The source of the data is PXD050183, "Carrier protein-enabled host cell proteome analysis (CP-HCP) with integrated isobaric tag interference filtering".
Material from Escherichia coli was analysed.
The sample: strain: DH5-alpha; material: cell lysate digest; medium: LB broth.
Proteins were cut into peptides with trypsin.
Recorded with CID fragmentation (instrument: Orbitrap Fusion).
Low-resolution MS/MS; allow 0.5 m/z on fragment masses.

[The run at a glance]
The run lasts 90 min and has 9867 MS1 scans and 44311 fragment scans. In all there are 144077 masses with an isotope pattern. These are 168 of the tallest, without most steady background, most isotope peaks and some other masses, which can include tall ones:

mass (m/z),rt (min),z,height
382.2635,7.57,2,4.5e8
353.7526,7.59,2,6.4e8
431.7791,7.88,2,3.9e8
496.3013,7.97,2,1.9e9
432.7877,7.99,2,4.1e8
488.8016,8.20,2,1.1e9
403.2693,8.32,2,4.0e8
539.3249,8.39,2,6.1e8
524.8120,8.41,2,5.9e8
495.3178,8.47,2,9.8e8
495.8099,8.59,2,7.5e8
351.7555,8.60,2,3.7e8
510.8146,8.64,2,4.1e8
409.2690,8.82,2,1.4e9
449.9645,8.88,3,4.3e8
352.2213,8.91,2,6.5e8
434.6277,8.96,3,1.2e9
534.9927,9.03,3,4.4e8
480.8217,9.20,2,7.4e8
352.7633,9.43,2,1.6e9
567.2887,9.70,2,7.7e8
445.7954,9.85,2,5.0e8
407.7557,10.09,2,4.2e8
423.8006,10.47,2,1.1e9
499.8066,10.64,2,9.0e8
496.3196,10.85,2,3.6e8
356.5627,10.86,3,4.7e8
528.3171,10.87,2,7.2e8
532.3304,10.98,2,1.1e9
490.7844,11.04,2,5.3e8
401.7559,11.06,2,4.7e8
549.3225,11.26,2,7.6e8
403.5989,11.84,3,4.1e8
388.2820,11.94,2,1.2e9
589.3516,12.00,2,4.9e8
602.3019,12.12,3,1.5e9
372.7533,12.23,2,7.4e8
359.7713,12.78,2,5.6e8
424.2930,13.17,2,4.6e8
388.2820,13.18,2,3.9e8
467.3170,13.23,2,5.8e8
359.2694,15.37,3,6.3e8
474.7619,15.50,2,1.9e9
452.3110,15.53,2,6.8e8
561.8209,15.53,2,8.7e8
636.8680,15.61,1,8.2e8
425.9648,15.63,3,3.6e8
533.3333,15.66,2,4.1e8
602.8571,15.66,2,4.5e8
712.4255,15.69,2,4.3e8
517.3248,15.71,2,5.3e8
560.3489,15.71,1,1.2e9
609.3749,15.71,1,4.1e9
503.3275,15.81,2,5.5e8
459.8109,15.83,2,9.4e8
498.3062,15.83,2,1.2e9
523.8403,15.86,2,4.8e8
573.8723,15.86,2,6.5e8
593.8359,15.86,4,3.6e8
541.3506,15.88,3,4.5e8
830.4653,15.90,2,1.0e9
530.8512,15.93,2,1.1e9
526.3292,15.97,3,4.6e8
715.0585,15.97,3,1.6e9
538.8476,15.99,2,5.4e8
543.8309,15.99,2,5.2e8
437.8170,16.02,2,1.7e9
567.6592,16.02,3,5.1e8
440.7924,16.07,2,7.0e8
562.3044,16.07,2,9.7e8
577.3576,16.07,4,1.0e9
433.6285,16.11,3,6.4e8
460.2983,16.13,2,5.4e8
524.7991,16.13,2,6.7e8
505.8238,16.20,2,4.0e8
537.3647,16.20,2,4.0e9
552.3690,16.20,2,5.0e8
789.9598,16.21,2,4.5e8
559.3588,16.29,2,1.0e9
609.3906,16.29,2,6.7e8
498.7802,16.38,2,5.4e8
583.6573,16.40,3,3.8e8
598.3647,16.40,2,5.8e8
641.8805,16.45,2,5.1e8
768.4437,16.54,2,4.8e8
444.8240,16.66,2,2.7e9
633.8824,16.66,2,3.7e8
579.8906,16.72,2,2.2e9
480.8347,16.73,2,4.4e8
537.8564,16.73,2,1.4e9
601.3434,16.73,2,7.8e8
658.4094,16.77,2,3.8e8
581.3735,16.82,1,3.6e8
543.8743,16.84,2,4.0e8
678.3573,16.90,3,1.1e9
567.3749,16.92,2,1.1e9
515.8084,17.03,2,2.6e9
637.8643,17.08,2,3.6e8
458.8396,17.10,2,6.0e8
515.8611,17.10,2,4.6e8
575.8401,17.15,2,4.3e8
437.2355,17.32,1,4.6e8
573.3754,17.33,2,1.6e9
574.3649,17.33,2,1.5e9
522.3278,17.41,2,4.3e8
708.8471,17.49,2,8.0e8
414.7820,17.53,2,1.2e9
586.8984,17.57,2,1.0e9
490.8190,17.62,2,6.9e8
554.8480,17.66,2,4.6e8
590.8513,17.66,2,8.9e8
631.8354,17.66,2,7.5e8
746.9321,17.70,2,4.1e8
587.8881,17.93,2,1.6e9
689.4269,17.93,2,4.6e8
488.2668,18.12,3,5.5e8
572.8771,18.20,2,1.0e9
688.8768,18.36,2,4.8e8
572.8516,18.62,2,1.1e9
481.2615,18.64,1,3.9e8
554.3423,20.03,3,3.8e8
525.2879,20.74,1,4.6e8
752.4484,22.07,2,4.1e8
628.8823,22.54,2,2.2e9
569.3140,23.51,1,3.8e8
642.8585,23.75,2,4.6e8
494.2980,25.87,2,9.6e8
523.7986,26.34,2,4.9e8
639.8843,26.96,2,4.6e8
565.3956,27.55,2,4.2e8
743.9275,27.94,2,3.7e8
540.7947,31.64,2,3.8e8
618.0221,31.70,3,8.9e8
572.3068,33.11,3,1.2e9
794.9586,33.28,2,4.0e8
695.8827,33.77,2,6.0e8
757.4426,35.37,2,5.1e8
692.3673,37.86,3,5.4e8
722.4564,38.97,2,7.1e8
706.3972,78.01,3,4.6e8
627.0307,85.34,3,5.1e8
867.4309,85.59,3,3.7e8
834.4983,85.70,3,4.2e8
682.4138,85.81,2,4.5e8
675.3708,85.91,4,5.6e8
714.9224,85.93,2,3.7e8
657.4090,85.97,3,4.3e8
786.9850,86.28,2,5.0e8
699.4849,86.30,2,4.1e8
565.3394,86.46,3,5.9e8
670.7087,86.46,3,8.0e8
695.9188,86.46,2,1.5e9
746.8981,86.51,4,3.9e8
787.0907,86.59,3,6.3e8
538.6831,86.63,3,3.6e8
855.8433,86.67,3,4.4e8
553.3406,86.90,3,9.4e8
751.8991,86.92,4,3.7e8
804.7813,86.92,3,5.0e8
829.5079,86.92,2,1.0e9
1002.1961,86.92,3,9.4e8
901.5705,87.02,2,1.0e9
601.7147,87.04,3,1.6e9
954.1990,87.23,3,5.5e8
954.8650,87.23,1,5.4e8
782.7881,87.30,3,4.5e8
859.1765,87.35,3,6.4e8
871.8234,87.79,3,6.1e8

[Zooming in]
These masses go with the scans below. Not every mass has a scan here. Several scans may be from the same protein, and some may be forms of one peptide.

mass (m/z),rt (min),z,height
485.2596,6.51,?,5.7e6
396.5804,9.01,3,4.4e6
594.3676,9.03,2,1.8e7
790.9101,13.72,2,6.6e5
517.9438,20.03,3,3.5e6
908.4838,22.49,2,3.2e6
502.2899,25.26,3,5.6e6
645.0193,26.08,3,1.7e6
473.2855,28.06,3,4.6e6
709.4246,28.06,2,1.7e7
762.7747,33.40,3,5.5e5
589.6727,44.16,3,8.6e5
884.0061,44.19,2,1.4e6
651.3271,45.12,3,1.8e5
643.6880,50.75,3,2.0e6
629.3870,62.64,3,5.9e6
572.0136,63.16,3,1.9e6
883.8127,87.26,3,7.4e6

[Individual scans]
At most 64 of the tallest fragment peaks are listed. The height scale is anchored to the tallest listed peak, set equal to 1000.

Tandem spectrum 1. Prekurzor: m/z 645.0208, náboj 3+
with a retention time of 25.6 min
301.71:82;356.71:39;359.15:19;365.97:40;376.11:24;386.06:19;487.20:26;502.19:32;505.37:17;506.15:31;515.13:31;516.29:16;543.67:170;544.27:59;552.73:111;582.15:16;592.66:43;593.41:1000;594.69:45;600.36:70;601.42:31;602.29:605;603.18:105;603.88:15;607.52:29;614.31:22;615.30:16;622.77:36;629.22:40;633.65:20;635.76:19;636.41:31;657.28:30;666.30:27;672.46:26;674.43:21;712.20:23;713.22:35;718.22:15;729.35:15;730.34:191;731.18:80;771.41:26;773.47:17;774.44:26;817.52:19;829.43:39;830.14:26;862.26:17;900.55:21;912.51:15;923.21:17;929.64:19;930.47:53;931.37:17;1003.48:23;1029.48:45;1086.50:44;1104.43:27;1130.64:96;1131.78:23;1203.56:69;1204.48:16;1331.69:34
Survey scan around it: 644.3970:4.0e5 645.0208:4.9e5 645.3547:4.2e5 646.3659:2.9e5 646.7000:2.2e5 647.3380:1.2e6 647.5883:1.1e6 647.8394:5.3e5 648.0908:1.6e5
Call: [TMT6plex]-EMEVVDATVQPEK[TMT6plex]
Confidence in the match: secure, 99%
Peak identities:
301.71:82 = y3^2;356.71:39 = unknown;359.15:19 = unknown;365.97:40 = unknown;376.11:24 = y1;386.06:19 = unknown;487.20:26 = y2-H2O;502.19:32 = b7^2;505.37:17 = unknown;506.15:31 = unknown;515.13:31 = unknown;516.29:16 = unknown;543.67:170 = b8-H2O^2;544.27:59 = unknown;552.73:111 = b8^2;582.15:16 = unknown;592.66:43 = unknown;593.41:1000 = b9-H2O^2;594.69:45 = unknown;600.36:70 = unknown;601.42:31 = unknown;602.29:605 = y3;603.18:105 = y3 iso1;603.88:15 = unknown;607.52:29 = unknown;614.31:22 = unknown;615.30:16 = unknown;622.77:36 = unknown;629.22:40 = unknown;633.65:20 = unknown;635.76:19 = unknown;636.41:31 = unknown;657.28:30 = unknown;666.30:27 = b10^2;672.46:26 = unknown;674.43:21 = unknown;712.20:23 = unknown;713.22:35 = unknown;718.22:15 = unknown;729.35:15 = unknown;730.34:191 = y4;731.18:80 = y4 iso1;771.41:26 = unknown;773.47:17 = unknown;774.44:26 = unknown;817.52:19 = unknown;829.43:39 = y5;830.14:26 = unknown;862.26:17 = unknown;900.55:21 = unknown;912.51:15 = unknown;923.21:17 = unknown;929.64:19 = unknown;930.47:53 = y6;931.37:17 = y6 iso1;1003.48:23 = b7;1029.48:45 = unknown;1086.50:44 = b8-H2O;1104.43:27 = b8;1130.64:96 = unknown;1131.78:23 = unknown;1203.56:69 = b9;1204.48:16 = b9 iso1;1331.69:34 = b10

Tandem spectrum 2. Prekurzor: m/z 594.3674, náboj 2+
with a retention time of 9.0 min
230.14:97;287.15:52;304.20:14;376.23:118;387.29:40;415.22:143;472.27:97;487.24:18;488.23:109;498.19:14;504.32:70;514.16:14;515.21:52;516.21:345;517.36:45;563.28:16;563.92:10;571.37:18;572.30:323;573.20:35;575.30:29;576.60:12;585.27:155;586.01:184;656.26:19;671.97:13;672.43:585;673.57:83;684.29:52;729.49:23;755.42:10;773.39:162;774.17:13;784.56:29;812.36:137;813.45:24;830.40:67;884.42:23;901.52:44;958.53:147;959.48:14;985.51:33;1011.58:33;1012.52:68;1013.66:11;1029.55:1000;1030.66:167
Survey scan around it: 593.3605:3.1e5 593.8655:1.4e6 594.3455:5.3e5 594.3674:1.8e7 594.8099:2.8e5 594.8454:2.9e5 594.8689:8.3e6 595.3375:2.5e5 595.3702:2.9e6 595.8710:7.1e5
Call: [TMT6plex]-GQTPAQK[TMT6plex]
Confidence in the match: secure, 99%
Peak identities:
230.14:97 = unknown;287.15:52 = b1;304.20:14 = unknown;376.23:118 = y1;387.29:40 = unknown;415.22:143 = b2;472.27:97 = unknown;487.24:18 = unknown;488.23:109 = a3;498.19:14 = unknown;504.32:70 = y2;514.16:14 = unknown;515.21:52 = unknown;516.21:345 = b3;517.36:45 = b3 iso1;563.28:16 = unknown;563.92:10 = unknown;571.37:18 = unknown;572.30:323 = unknown;573.20:35 = unknown;575.30:29 = y3;576.60:12 = unknown;585.27:155 = parent-H2O^2;586.01:184 = unknown;656.26:19 = unknown;671.97:13 = unknown;672.43:585 = y4;673.57:83 = y4 iso1;684.29:52 = b5;729.49:23 = unknown;755.42:10 = y5-H2O;773.39:162 = y5;774.17:13 = unknown;784.56:29 = unknown;812.36:137 = b6;813.45:24 = b6 iso1;830.40:67 = unknown;884.42:23 = y6-NH3;901.52:44 = y6;958.53:147 = unknown;959.48:14 = unknown;985.51:33 = unknown;1011.58:33 = unknown;1012.52:68 = unknown;1013.66:11 = unknown;1029.55:1000 = unknown;1030.66:167 = unknown

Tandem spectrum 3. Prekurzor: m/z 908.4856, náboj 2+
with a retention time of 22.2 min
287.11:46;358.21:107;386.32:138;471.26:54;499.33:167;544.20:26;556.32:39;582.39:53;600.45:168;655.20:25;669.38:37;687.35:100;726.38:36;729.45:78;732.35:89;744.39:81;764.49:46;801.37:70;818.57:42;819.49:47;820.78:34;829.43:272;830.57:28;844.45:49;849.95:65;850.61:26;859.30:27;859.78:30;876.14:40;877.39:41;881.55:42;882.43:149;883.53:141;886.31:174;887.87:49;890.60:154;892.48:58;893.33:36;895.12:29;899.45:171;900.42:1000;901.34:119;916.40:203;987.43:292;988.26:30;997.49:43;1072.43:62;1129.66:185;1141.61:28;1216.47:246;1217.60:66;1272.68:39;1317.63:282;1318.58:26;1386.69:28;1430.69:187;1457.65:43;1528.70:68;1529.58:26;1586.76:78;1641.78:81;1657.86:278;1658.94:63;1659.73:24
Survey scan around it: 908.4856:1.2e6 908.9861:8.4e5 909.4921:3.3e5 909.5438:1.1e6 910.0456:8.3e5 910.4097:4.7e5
Call: [TMT6plex]-GVLTSGGDAPGMNAAIR
Confidence in the match: secure, 99%
Peak identities:
287.11:46 = b1;358.21:107 = a2;386.32:138 = b2;471.26:54 = a3;499.33:167 = b3;544.20:26 = y5;556.32:39 = unknown;582.39:53 = b4-H2O;600.45:168 = b4;655.20:25 = unknown;669.38:37 = b5-H2O;687.35:100 = b5;726.38:36 = b6-H2O;729.45:78 = unknown;732.35:89 = y7;744.39:81 = b6;764.49:46 = unknown;801.37:70 = b7;818.57:42 = unknown;819.49:47 = unknown;820.78:34 = unknown;829.43:272 = y8;830.57:28 = y8 iso1;844.45:49 = unknown;849.95:65 = unknown;850.61:26 = unknown;859.30:27 = unknown;859.78:30 = unknown;876.14:40 = unknown;877.39:41 = unknown;881.55:42 = unknown;882.43:149 = y9-H2O;883.53:141 = unknown;886.31:174 = unknown;887.87:49 = unknown;890.60:154 = unknown;892.48:58 = unknown;893.33:36 = unknown;895.12:29 = unknown;899.45:171 = parent-H2O^2;900.42:1000 = y9;901.34:119 = y9 iso1;916.40:203 = b8;987.43:292 = b9;988.26:30 = b9 iso1;997.49:43 = y10-H2O;1072.43:62 = y11;1129.66:185 = y12;1141.61:28 = b11;1216.47:246 = y13;1217.60:66 = y13 iso1;1272.68:39 = b12;1317.63:282 = y14;1318.58:26 = y14 iso1;1386.69:28 = b13;1430.69:187 = y15;1457.65:43 = b14;1528.70:68 = b15;1529.58:26 = b15 iso1;1586.76:78 = unknown;1641.78:81 = b16;1657.86:278 = unknown;1658.94:63 = unknown;1659.73:24 = unknown

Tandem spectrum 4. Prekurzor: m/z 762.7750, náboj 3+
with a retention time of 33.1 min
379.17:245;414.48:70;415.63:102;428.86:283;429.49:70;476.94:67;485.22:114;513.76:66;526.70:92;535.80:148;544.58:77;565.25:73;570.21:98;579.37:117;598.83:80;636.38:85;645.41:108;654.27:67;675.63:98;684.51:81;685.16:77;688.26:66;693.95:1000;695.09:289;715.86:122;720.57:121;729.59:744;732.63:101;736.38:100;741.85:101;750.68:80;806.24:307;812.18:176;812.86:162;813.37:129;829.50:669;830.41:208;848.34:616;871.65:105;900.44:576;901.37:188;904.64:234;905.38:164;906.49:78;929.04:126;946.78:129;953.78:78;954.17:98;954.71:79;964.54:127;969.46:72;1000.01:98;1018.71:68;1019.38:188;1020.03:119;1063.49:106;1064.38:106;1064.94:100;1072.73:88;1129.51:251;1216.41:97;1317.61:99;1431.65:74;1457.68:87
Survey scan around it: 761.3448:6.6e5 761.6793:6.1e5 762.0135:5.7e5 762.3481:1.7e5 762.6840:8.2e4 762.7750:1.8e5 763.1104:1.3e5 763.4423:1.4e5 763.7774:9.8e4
Relative to scan 3, the neutral mass is about 470.35 Da heavier. Recurring here: that scan's y8, y9, y12, y13 and y14. Shifted by that mass: scan 3's b3 to 969.46 (b5 here), b9 to 1457.68 (b11 here).
Call: [TMT6plex]-K[TMT6plex]IGVLTSGGDAPGMNAAIR
Confidence in the match: secure, 99%
Peak identities:
379.17:245 = b3^2;414.48:70 = unknown;415.63:102 = unknown;428.86:283 = b4^2;429.49:70 = unknown;476.94:67 = unknown;485.22:114 = unknown;513.76:66 = unknown;526.70:92 = unknown;535.80:148 = b6^2;544.58:77 = unknown;565.25:73 = y12^2;570.21:98 = unknown;579.37:117 = b7^2;598.83:80 = unknown;636.38:85 = b9^2;645.41:108 = unknown;654.27:67 = unknown;675.63:98 = unknown;684.51:81 = unknown;685.16:77 = unknown;688.26:66 = unknown;693.95:1000 = b10^2;695.09:289 = unknown;715.86:122 = y15^2;720.57:121 = b11-H2O^2;729.59:744 = b11^2 or a3;732.63:101 = unknown;736.38:100 = unknown;741.85:101 = unknown;750.68:80 = unknown;806.24:307 = b13^2;812.18:176 = unknown;812.86:162 = unknown;813.37:129 = unknown;829.50:669 = y8;830.41:208 = y8 iso1;848.34:616 = unknown;871.65:105 = unknown;900.44:576 = y9;901.37:188 = y9 iso1;904.64:234 = unknown;905.38:164 = unknown;906.49:78 = unknown;929.04:126 = b15^2;946.78:129 = unknown;953.78:78 = unknown;954.17:98 = unknown;954.71:79 = unknown;964.54:127 = b16^2;969.46:72 = b5;1000.01:98 = b17^2;1018.71:68 = unknown;1019.38:188 = unknown;1020.03:119 = unknown;1063.49:106 = unknown;1064.38:106 = unknown;1064.94:100 = unknown;1072.73:88 = unknown;1129.51:251 = y12;1216.41:97 = y13;1317.61:99 = y14;1431.65:74 = unknown;1457.68:87 = b11

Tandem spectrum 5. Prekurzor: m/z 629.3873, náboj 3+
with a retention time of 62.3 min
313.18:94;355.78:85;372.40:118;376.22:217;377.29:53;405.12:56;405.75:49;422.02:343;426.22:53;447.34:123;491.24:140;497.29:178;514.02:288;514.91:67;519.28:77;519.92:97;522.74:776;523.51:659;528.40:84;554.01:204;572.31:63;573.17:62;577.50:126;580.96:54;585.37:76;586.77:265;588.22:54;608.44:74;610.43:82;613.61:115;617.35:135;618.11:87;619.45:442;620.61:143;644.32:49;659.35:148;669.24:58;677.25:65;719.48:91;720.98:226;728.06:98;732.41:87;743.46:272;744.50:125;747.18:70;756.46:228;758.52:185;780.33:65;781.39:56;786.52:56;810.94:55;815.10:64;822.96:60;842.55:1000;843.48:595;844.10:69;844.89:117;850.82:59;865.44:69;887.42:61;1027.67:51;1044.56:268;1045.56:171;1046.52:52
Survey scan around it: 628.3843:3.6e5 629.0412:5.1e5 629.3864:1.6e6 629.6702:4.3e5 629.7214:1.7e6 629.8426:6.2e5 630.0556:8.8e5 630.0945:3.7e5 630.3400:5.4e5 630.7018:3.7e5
Call: [TMT6plex]-VTTVLVPSQLQDK[TMT6plex]
Confidence in the match: secure, 99%
Peak identities:
313.18:94 = unknown;355.78:85 = unknown;372.40:118 = b5^2;376.22:217 = y1;377.29:53 = y1 iso1;405.12:56 = unknown;405.75:49 = unknown;422.02:343 = b6^2;426.22:53 = unknown;447.34:123 = unknown;491.24:140 = y2;497.29:178 = unknown;514.02:288 = unknown;514.91:67 = unknown;519.28:77 = unknown;519.92:97 = unknown;522.74:776 = y7^2;523.51:659 = unknown;528.40:84 = unknown;554.01:204 = unknown;572.31:63 = y8^2;573.17:62 = unknown;577.50:126 = unknown;580.96:54 = unknown;585.37:76 = unknown;586.77:265 = unknown;588.22:54 = unknown;608.44:74 = unknown;610.43:82 = unknown;613.61:115 = unknown;617.35:135 = unknown;618.11:87 = unknown;619.45:442 = y3;620.61:143 = y3 iso1;644.32:49 = unknown;659.35:148 = unknown;669.24:58 = unknown;677.25:65 = unknown;719.48:91 = unknown;720.98:226 = unknown;728.06:98 = unknown;732.41:87 = y4;743.46:272 = b5;744.50:125 = b5 iso1;747.18:70 = unknown;756.46:228 = unknown;758.52:185 = unknown;780.33:65 = unknown;781.39:56 = unknown;786.52:56 = unknown;810.94:55 = unknown;815.10:64 = unknown;822.96:60 = unknown;842.55:1000 = b6;843.48:595 = b6 iso1;844.10:69 = unknown;844.89:117 = unknown;850.82:59 = unknown;865.44:69 = unknown;887.42:61 = unknown;1027.67:51 = unknown;1044.56:268 = y7;1045.56:171 = y7 iso1;1046.52:52 = unknown

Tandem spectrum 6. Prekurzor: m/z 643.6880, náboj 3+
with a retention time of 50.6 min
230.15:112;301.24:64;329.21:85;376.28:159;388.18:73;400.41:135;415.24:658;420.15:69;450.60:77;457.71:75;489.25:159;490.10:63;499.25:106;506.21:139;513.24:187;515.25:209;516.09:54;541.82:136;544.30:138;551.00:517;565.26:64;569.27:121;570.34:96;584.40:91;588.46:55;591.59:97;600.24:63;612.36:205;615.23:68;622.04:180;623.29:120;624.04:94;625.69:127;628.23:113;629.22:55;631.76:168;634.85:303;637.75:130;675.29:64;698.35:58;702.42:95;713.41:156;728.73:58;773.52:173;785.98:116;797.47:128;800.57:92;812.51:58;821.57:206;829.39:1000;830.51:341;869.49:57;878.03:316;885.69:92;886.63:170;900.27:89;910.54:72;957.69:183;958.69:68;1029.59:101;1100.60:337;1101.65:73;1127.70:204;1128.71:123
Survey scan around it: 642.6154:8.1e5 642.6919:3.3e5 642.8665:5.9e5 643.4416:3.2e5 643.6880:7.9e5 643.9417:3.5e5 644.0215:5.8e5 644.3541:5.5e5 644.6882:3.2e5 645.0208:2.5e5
Against scan 3, the neutral mass is about 113.09 Da heavier. Shared peaks include that scan's y5 and y8. Shifted by that mass: scan 3's b3 to 612.36 (b4 here), b4 to 713.41 (b5 here), b5 to 800.57 (b6 here), b8 to 1029.59 (b9 here), b9 to 1100.60 (b10 here).
Call: [TMT6plex]-IGVLTSGGDAPGMNAAIR
Confidence in the match: secure, 99%
Peak identities:
230.15:112 = unknown;301.24:64 = unknown;329.21:85 = unknown;376.28:159 = unknown;388.18:73 = unknown;400.41:135 = unknown;415.24:658 = y8^2;420.15:69 = unknown;450.60:77 = y9^2;457.71:75 = b8^2;489.25:159 = unknown;490.10:63 = unknown;499.25:106 = b3 or y10-H2O^2;506.21:139 = unknown;513.24:187 = unknown;515.25:209 = b9^2;516.09:54 = unknown;541.82:136 = b10-H2O^2;544.30:138 = y5;551.00:517 = b10^2;565.26:64 = y12^2;569.27:121 = unknown;570.34:96 = unknown;584.40:91 = a4;588.46:55 = unknown;591.59:97 = unknown;600.24:63 = unknown;612.36:205 = b4;615.23:68 = unknown;622.04:180 = unknown;623.29:120 = unknown;624.04:94 = unknown;625.69:127 = unknown;628.23:113 = unknown;629.22:55 = unknown;631.76:168 = unknown;634.85:303 = unknown;637.75:130 = parent-H2O^3;675.29:64 = y6;698.35:58 = unknown;702.42:95 = unknown;713.41:156 = b5;728.73:58 = unknown;773.52:173 = unknown;785.98:116 = b15^2;797.47:128 = unknown;800.57:92 = b6;812.51:58 = unknown;821.57:206 = b16^2;829.39:1000 = y8;830.51:341 = y8 iso1;869.49:57 = unknown;878.03:316 = b17^2;885.69:92 = unknown;886.63:170 = unknown;900.27:89 = unknown;910.54:72 = unknown;957.69:183 = unknown;958.69:68 = unknown;1029.59:101 = b9;1100.60:337 = b10;1101.65:73 = b10 iso1;1127.70:204 = unknown;1128.71:123 = unknown

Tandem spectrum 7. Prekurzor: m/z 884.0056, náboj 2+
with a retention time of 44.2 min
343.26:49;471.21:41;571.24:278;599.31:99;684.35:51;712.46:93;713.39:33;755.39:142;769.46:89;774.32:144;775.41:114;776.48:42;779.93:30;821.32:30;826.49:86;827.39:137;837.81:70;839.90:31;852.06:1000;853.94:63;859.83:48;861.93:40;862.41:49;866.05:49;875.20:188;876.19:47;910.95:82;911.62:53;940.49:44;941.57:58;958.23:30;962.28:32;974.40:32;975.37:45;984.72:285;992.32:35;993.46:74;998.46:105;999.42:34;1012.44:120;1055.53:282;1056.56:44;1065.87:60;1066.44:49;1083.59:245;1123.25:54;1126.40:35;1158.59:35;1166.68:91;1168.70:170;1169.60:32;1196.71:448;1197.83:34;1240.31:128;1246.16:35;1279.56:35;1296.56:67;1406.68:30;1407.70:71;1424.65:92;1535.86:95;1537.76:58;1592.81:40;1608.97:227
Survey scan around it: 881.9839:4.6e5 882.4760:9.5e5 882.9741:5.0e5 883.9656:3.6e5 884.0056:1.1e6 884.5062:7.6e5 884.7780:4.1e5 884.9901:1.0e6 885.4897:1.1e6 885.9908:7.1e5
Call: [TMT6plex]-LQQLGGGEAIPLEGR
Confidence in the match: secure, 99%
Peak identities:
343.26:49 = b1;471.21:41 = unknown;571.24:278 = y5;599.31:99 = b3;684.35:51 = y6;712.46:93 = b4;713.39:33 = b4 iso1;755.39:142 = y7;769.46:89 = b5;774.32:144 = unknown;775.41:114 = unknown;776.48:42 = unknown;779.93:30 = unknown;821.32:30 = unknown;826.49:86 = b6;827.39:137 = unknown;837.81:70 = unknown;839.90:31 = unknown;852.06:1000 = unknown;853.94:63 = unknown;859.83:48 = unknown;861.93:40 = unknown;862.41:49 = unknown;866.05:49 = unknown;875.20:188 = parent-H2O^2;876.19:47 = unknown;910.95:82 = unknown;911.62:53 = unknown;940.49:44 = unknown;941.57:58 = y9;958.23:30 = unknown;962.28:32 = unknown;974.40:32 = unknown;975.37:45 = unknown;984.72:285 = unknown;992.32:35 = unknown;993.46:74 = unknown;998.46:105 = y10;999.42:34 = y10 iso1;1012.44:120 = b8;1055.53:282 = y11;1056.56:44 = y11 iso1;1065.87:60 = unknown;1066.44:49 = unknown;1083.59:245 = b9;1123.25:54 = unknown;1126.40:35 = unknown;1158.59:35 = unknown;1166.68:91 = unknown;1168.70:170 = y12;1169.60:32 = y12 iso1;1196.71:448 = b10;1197.83:34 = b10 iso1;1240.31:128 = unknown;1246.16:35 = unknown;1279.56:35 = y13-NH3;1296.56:67 = y13;1406.68:30 = unknown;1407.70:71 = y14-NH3;1424.65:92 = y14;1535.86:95 = b13;1537.76:58 = unknown;1592.81:40 = b14;1608.97:227 = unknown

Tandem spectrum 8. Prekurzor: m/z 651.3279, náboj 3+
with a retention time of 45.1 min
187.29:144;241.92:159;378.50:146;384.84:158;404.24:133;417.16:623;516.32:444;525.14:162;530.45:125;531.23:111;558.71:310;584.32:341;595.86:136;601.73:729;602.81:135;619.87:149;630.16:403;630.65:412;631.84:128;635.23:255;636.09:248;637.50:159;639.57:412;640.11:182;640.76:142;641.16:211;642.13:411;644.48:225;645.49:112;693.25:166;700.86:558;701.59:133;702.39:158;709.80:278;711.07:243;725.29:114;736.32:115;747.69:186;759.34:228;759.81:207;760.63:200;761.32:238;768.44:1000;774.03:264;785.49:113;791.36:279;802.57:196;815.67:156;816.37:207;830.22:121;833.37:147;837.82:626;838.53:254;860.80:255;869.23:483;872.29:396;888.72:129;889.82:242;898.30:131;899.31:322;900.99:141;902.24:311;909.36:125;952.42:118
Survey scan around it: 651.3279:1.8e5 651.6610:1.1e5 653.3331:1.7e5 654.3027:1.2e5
Call: not identified

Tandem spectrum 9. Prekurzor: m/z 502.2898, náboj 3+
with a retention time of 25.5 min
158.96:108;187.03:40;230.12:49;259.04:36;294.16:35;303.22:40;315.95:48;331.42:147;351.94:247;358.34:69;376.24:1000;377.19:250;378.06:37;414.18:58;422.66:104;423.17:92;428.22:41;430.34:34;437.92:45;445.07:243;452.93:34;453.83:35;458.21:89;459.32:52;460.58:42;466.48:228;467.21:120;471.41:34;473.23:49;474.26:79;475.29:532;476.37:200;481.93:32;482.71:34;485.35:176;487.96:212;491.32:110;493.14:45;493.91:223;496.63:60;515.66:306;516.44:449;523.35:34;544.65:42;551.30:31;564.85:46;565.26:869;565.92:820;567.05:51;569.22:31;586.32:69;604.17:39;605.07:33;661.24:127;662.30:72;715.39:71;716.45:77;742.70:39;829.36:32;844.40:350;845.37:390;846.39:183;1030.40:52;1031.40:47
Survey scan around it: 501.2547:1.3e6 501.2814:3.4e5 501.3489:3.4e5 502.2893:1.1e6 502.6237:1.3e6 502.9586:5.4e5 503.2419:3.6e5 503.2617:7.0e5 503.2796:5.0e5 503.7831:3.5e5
Call: [TMT6plex]-DIQEEWVK[TMT6plex]
Confidence in the match: probable, 90%
Peak identities:
158.96:108 = immonium W;187.03:40 = unknown;230.12:49 = unknown;259.04:36 = unknown;294.16:35 = unknown;303.22:40 = unknown;315.95:48 = unknown;331.42:147 = y3^2;351.94:247 = unknown;358.34:69 = unknown;376.24:1000 = y1;377.19:250 = y1 iso1;378.06:37 = unknown;414.18:58 = unknown;422.66:104 = b5^2;423.17:92 = unknown;428.22:41 = unknown;430.34:34 = unknown;437.92:45 = unknown;445.07:243 = unknown;452.93:34 = unknown;453.83:35 = unknown;458.21:89 = b2;459.32:52 = unknown;460.58:42 = unknown;466.48:228 = unknown;467.21:120 = unknown;471.41:34 = unknown;473.23:49 = unknown;474.26:79 = unknown;475.29:532 = y2;476.37:200 = y2 iso1;481.93:32 = unknown;482.71:34 = unknown;485.35:176 = unknown;487.96:212 = unknown;491.32:110 = unknown;493.14:45 = unknown;493.91:223 = unknown;496.63:60 = unknown;515.66:306 = b6^2;516.44:449 = unknown;523.35:34 = unknown;544.65:42 = unknown;551.30:31 = unknown;564.85:46 = unknown;565.26:869 = b7^2;565.92:820 = unknown;567.05:51 = unknown;569.22:31 = unknown;586.32:69 = b3;604.17:39 = unknown;605.07:33 = unknown;661.24:127 = y3;662.30:72 = y3 iso1;715.39:71 = b4;716.45:77 = unknown;742.70:39 = unknown;829.36:32 = unknown;844.40:350 = b5;845.37:390 = unknown;846.39:183 = unknown;1030.40:52 = b6;1031.40:47 = unknown

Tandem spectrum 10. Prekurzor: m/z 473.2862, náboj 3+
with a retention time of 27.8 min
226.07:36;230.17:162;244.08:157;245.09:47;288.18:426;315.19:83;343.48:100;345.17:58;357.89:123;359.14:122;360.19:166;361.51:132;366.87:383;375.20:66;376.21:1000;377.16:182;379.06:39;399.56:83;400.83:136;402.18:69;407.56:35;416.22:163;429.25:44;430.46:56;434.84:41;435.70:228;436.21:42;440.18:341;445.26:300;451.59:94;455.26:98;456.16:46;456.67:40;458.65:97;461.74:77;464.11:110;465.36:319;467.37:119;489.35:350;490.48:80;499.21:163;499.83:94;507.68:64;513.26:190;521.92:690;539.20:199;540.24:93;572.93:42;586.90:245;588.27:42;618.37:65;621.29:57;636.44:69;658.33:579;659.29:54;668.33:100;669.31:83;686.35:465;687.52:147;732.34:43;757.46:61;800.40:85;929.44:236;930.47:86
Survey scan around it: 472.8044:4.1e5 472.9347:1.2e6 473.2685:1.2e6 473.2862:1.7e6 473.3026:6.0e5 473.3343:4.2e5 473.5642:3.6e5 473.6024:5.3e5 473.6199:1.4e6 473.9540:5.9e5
Call: [TMT6plex]-EDLVNEIK[TMT6plex]
Confidence in the match: secure, 99%
Peak identities:
226.07:36 = unknown;230.17:162 = unknown;244.08:157 = unknown;245.09:47 = unknown;288.18:426 = unknown;315.19:83 = unknown;343.48:100 = unknown;345.17:58 = unknown;357.89:123 = unknown;359.14:122 = unknown;360.19:166 = unknown;361.51:132 = unknown;366.87:383 = y4^2;375.20:66 = unknown;376.21:1000 = y1;377.16:182 = y1 iso1;379.06:39 = unknown;399.56:83 = unknown;400.83:136 = b5^2;402.18:69 = unknown;407.56:35 = unknown;416.22:163 = y5^2;429.25:44 = unknown;430.46:56 = unknown;434.84:41 = unknown;435.70:228 = unknown;436.21:42 = unknown;440.18:341 = unknown;445.26:300 = unknown;451.59:94 = unknown;455.26:98 = unknown;456.16:46 = unknown;456.67:40 = unknown;458.65:97 = unknown;461.74:77 = unknown;464.11:110 = unknown;465.36:319 = b6^2;467.37:119 = parent-H2O^3;489.35:350 = y2;490.48:80 = y2 iso1;499.21:163 = unknown;499.83:94 = unknown;507.68:64 = unknown;513.26:190 = unknown;521.92:690 = b7^2;539.20:199 = unknown;540.24:93 = unknown;572.93:42 = unknown;586.90:245 = unknown;588.27:42 = unknown;618.37:65 = y3;621.29:57 = unknown;636.44:69 = unknown;658.33:579 = unknown;659.29:54 = unknown;668.33:100 = b4-H2O;669.31:83 = unknown;686.35:465 = b4;687.52:147 = b4 iso1;732.34:43 = y4;757.46:61 = unknown;800.40:85 = b5;929.44:236 = b6;930.47:86 = b6 iso1

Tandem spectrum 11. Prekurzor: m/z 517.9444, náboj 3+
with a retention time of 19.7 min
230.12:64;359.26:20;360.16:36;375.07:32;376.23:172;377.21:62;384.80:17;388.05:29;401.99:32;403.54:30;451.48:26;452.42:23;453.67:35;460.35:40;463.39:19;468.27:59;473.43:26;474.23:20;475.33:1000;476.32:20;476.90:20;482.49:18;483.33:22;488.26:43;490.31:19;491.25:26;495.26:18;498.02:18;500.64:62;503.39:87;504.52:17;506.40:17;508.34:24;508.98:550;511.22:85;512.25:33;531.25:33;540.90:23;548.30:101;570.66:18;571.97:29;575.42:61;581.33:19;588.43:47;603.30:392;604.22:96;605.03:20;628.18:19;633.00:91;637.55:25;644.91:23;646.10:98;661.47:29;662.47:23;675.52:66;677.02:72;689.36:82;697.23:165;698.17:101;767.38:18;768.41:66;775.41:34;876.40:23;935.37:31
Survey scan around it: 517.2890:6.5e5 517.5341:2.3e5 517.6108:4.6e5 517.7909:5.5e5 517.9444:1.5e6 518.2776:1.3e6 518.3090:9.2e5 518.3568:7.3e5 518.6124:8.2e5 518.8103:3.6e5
Call: [TMT6plex]-FPEFRDENIR
Confidence in the match: secure, 99%
Peak identities:
230.12:64 = unknown;359.26:20 = unknown;360.16:36 = unknown;375.07:32 = unknown;376.23:172 = unknown;377.21:62 = unknown;384.80:17 = unknown;388.05:29 = unknown;401.99:32 = unknown;403.54:30 = unknown;451.48:26 = unknown;452.42:23 = unknown;453.67:35 = unknown;460.35:40 = unknown;463.39:19 = unknown;468.27:59 = unknown;473.43:26 = unknown;474.23:20 = unknown;475.33:1000 = y7^2;476.32:20 = unknown;476.90:20 = unknown;482.49:18 = unknown;483.33:22 = unknown;488.26:43 = unknown;490.31:19 = unknown;491.25:26 = unknown;495.26:18 = unknown;498.02:18 = unknown;500.64:62 = unknown;503.39:87 = unknown;504.52:17 = unknown;506.40:17 = unknown;508.34:24 = unknown;508.98:550 = unknown;511.22:85 = b6^2;512.25:33 = unknown;531.25:33 = y4;540.90:23 = unknown;548.30:101 = unknown;570.66:18 = unknown;571.97:29 = unknown;575.42:61 = unknown;581.33:19 = unknown;588.43:47 = y9^2;603.30:392 = b3;604.22:96 = b3 iso1;605.03:20 = unknown;628.18:19 = unknown;633.00:91 = b8^2;637.55:25 = unknown;644.91:23 = unknown;646.10:98 = y5;661.47:29 = unknown;662.47:23 = unknown;675.52:66 = unknown;677.02:72 = unknown;689.36:82 = b9^2;697.23:165 = unknown;698.17:101 = unknown;767.38:18 = unknown;768.41:66 = unknown;775.41:34 = unknown;876.40:23 = unknown;935.37:31 = unknown

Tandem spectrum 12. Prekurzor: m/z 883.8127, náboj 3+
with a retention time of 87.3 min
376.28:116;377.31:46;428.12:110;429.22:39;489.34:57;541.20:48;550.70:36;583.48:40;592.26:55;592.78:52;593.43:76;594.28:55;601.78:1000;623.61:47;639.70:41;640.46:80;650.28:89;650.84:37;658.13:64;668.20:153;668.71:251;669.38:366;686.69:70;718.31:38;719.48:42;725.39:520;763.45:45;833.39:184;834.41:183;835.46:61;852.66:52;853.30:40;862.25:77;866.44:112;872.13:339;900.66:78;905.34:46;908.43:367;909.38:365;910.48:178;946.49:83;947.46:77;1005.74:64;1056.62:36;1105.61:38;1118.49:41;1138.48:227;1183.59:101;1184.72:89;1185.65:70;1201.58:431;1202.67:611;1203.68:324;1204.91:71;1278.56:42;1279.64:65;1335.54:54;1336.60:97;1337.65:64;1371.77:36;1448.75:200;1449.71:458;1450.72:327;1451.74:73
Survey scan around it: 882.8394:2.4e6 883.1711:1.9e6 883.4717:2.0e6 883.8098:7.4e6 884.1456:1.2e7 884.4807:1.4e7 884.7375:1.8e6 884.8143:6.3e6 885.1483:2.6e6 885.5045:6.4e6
Call: [TMT6plex]-LTEMGFPC[Carbamidomethyl]IGLPGTIDNDIK[TMT6plex]
Confidence in the match: secure, 99%
Peak identities:
376.28:116 = y1;377.31:46 = unknown;428.12:110 = unknown;429.22:39 = unknown;489.34:57 = y2;541.20:48 = unknown;550.70:36 = unknown;583.48:40 = unknown;592.26:55 = unknown;592.78:52 = unknown;593.43:76 = unknown;594.28:55 = unknown;601.78:1000 = y9^2;623.61:47 = unknown;639.70:41 = unknown;640.46:80 = unknown;650.28:89 = unknown;650.84:37 = unknown;658.13:64 = unknown;668.20:153 = unknown;668.71:251 = b10^2;669.38:366 = unknown;686.69:70 = unknown;718.31:38 = y4;719.48:42 = unknown;725.39:520 = unknown;763.45:45 = unknown;833.39:184 = y5;834.41:183 = unknown;835.46:61 = unknown;852.66:52 = unknown;853.30:40 = unknown;862.25:77 = unknown;866.44:112 = unknown;872.13:339 = unknown;900.66:78 = unknown;905.34:46 = unknown;908.43:367 = b6;909.38:365 = unknown;910.48:178 = unknown;946.49:83 = y6;947.46:77 = unknown;1005.74:64 = unknown;1056.62:36 = unknown;1105.61:38 = unknown;1118.49:41 = unknown;1138.48:227 = unknown;1183.59:101 = y9-H2O;1184.72:89 = y9-H2O iso1;1185.65:70 = unknown;1201.58:431 = y9;1202.67:611 = unknown;1203.68:324 = unknown;1204.91:71 = unknown;1278.56:42 = b9;1279.64:65 = unknown;1335.54:54 = b10;1336.60:97 = unknown;1337.65:64 = unknown;1371.77:36 = y11;1448.75:200 = b11;1449.71:458 = unknown;1450.72:327 = unknown;1451.74:73 = unknown

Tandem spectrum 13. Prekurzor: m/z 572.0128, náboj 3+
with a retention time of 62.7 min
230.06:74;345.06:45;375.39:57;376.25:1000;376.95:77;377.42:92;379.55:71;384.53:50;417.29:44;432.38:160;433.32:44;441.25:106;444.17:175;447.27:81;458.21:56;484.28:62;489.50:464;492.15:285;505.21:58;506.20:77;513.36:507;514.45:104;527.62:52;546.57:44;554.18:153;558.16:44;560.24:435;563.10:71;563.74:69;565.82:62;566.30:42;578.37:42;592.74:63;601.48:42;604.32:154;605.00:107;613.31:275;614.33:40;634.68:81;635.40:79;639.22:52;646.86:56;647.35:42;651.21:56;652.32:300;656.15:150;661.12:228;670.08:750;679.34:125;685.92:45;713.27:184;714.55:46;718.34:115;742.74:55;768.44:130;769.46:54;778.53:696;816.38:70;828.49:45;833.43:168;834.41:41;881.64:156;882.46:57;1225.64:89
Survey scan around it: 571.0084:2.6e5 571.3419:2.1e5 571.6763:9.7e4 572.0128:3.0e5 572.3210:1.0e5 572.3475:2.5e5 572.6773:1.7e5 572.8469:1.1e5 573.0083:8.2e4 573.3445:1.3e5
Against scan 12, the neutral mass is about 935.40 Da lighter. Shared peaks include scan 12's y1, y2, y4, y5 and y9^2. Moved by the same mass: that scan's b11 to 513.36 (b3 here).
Call: [TMT6plex]-IGLPGTIDNDIK[TMT6plex]
Confidence in the match: secure, 99%
Peak identities:
230.06:74 = unknown;345.06:45 = unknown;375.39:57 = unknown;376.25:1000 = y1;376.95:77 = unknown;377.42:92 = unknown;379.55:71 = unknown;384.53:50 = unknown;417.29:44 = y5^2;432.38:160 = b7-H2O^2;433.32:44 = unknown;441.25:106 = b7^2;444.17:175 = unknown;447.27:81 = unknown;458.21:56 = unknown;484.28:62 = unknown;489.50:464 = y2;492.15:285 = unknown;505.21:58 = unknown;506.20:77 = unknown;513.36:507 = b3;514.45:104 = b3 iso1;527.62:52 = unknown;546.57:44 = unknown;554.18:153 = unknown;558.16:44 = unknown;560.24:435 = unknown;563.10:71 = unknown;563.74:69 = unknown;565.82:62 = unknown;566.30:42 = unknown;578.37:42 = unknown;592.74:63 = unknown;601.48:42 = y9^2;604.32:154 = y3;605.00:107 = unknown;613.31:275 = b10^2;614.33:40 = unknown;634.68:81 = unknown;635.40:79 = unknown;639.22:52 = unknown;646.86:56 = unknown;647.35:42 = unknown;651.21:56 = unknown;652.32:300 = unknown;656.15:150 = unknown;661.12:228 = b11-H2O^2;670.08:750 = b11^2;679.34:125 = unknown;685.92:45 = unknown;713.27:184 = unknown;714.55:46 = unknown;718.34:115 = y4;742.74:55 = unknown;768.44:130 = b6;769.46:54 = b6 iso1;778.53:696 = unknown;816.38:70 = y5-NH3;828.49:45 = unknown;833.43:168 = y5;834.41:41 = y5 iso1;881.64:156 = b7;882.46:57 = b7 iso1;1225.64:89 = b10

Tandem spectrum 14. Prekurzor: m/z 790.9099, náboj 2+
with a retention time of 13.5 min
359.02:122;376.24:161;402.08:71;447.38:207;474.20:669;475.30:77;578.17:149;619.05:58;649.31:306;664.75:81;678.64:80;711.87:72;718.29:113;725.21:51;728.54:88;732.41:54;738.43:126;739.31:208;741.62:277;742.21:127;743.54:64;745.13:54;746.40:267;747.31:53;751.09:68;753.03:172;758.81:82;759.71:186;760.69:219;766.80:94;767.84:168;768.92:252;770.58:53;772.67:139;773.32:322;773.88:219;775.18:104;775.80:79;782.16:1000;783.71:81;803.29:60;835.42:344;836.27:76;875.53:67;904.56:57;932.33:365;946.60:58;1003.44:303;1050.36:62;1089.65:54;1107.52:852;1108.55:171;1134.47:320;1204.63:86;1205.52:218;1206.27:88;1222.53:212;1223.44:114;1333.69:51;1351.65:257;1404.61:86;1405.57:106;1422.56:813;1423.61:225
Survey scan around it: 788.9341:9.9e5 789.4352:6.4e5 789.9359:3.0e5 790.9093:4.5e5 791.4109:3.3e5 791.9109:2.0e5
Call: [TMT6plex]-EDGSQGEAMAK[TMT6plex]
Confidence in the match: secure, 99%
Peak identities:
359.02:122 = unknown;376.24:161 = y1;402.08:71 = unknown;447.38:207 = y2;474.20:669 = b2;475.30:77 = b2 iso1;578.17:149 = unknown;619.05:58 = unknown;649.31:306 = y4;664.75:81 = unknown;678.64:80 = unknown;711.87:72 = unknown;718.29:113 = a5;725.21:51 = unknown;728.54:88 = unknown;732.41:54 = unknown;738.43:126 = unknown;739.31:208 = unknown;741.62:277 = unknown;742.21:127 = unknown;743.54:64 = unknown;745.13:54 = unknown;746.40:267 = b5;747.31:53 = b5 iso1;751.09:68 = unknown;753.03:172 = unknown;758.81:82 = unknown;759.71:186 = unknown;760.69:219 = unknown;766.80:94 = unknown;767.84:168 = unknown;768.92:252 = unknown;770.58:53 = unknown;772.67:139 = unknown;773.32:322 = unknown;773.88:219 = unknown;775.18:104 = unknown;775.80:79 = unknown;782.16:1000 = parent-H2O^2;783.71:81 = unknown;803.29:60 = b6;835.42:344 = y6;836.27:76 = y6 iso1;875.53:67 = unknown;904.56:57 = unknown;932.33:365 = b7;946.60:58 = y7-NH3;1003.44:303 = b8;1050.36:62 = unknown;1089.65:54 = y9-H2O;1107.52:852 = y9;1108.55:171 = y9 iso1;1134.47:320 = b9;1204.63:86 = y10-H2O;1205.52:218 = b10;1206.27:88 = unknown;1222.53:212 = y10;1223.44:114 = y10 iso1;1333.69:51 = unknown;1351.65:257 = unknown;1404.61:86 = unknown;1405.57:106 = unknown;1422.56:813 = unknown;1423.61:225 = unknown

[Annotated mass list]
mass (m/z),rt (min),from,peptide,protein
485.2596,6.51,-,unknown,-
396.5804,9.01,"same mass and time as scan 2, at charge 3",[TMT6plex]-GQTPAQK[TMT6plex],lptA
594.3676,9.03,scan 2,[TMT6plex]-GQTPAQK[TMT6plex],lptA
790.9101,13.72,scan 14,[TMT6plex]-EDGSQGEAMAK[TMT6plex],yceB
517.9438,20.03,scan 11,[TMT6plex]-FPEFRDENIR,pfkA
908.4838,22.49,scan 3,[TMT6plex]-GVLTSGGDAPGMNAAIR,pfkA
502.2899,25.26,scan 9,[TMT6plex]-DIQEEWVK[TMT6plex],ispH
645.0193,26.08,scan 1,[TMT6plex]-EMEVVDATVQPEK[TMT6plex],yceB
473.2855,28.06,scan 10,[TMT6plex]-EDLVNEIK[TMT6plex],pfkA
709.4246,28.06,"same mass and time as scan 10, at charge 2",[TMT6plex]-EDLVNEIK[TMT6plex],pfkA
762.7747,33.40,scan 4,[TMT6plex]-K[TMT6plex]IGVLTSGGDAPGMNAAIR,pfkA
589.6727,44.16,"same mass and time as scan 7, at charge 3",[TMT6plex]-LQQLGGGEAIPLEGR,ispH
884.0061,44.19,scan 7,[TMT6plex]-LQQLGGGEAIPLEGR,ispH
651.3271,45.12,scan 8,unknown,-
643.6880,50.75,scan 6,[TMT6plex]-IGVLTSGGDAPGMNAAIR,pfkA
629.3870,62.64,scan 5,[TMT6plex]-VTTVLVPSQLQDK[TMT6plex],lptA
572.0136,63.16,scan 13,[TMT6plex]-IGLPGTIDNDIK[TMT6plex],pfkA
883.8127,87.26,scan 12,[TMT6plex]-LTEMGFPC[Carbamidomethyl]IGLPGTIDNDIK[TMT6plex],pfkA

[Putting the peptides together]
- Scans 1 and 14: 2 peptides of Uncharacterized lipoprotein YceB (yceB, P0AB26). These scans cover residues 115-127 and 157-167 of its 186 residues.
- Scans 2 and 5: 2 peptides of Lipopolysaccharide export system protein LptA (lptA, P0ADV3). These scans cover residues 160-172 and 176-182 of its 185 residues.
- Scans 3, 4, 6, 10, 11, 12 and 13: 7 peptides of ATP-dependent 6-phosphofructokinase isozyme 1 (pfkA, P0A797). These scans cover residues 4-22, 74-83, 113-132 and 200-207 of its 320 residues.
- Scans 7 and 9: 2 peptides of 4-hydroxy-3-methylbut-2-enyl diphosphate reductase (ispH, P62625). These scans cover residues 250-257 and 282-296 of its 316 residues.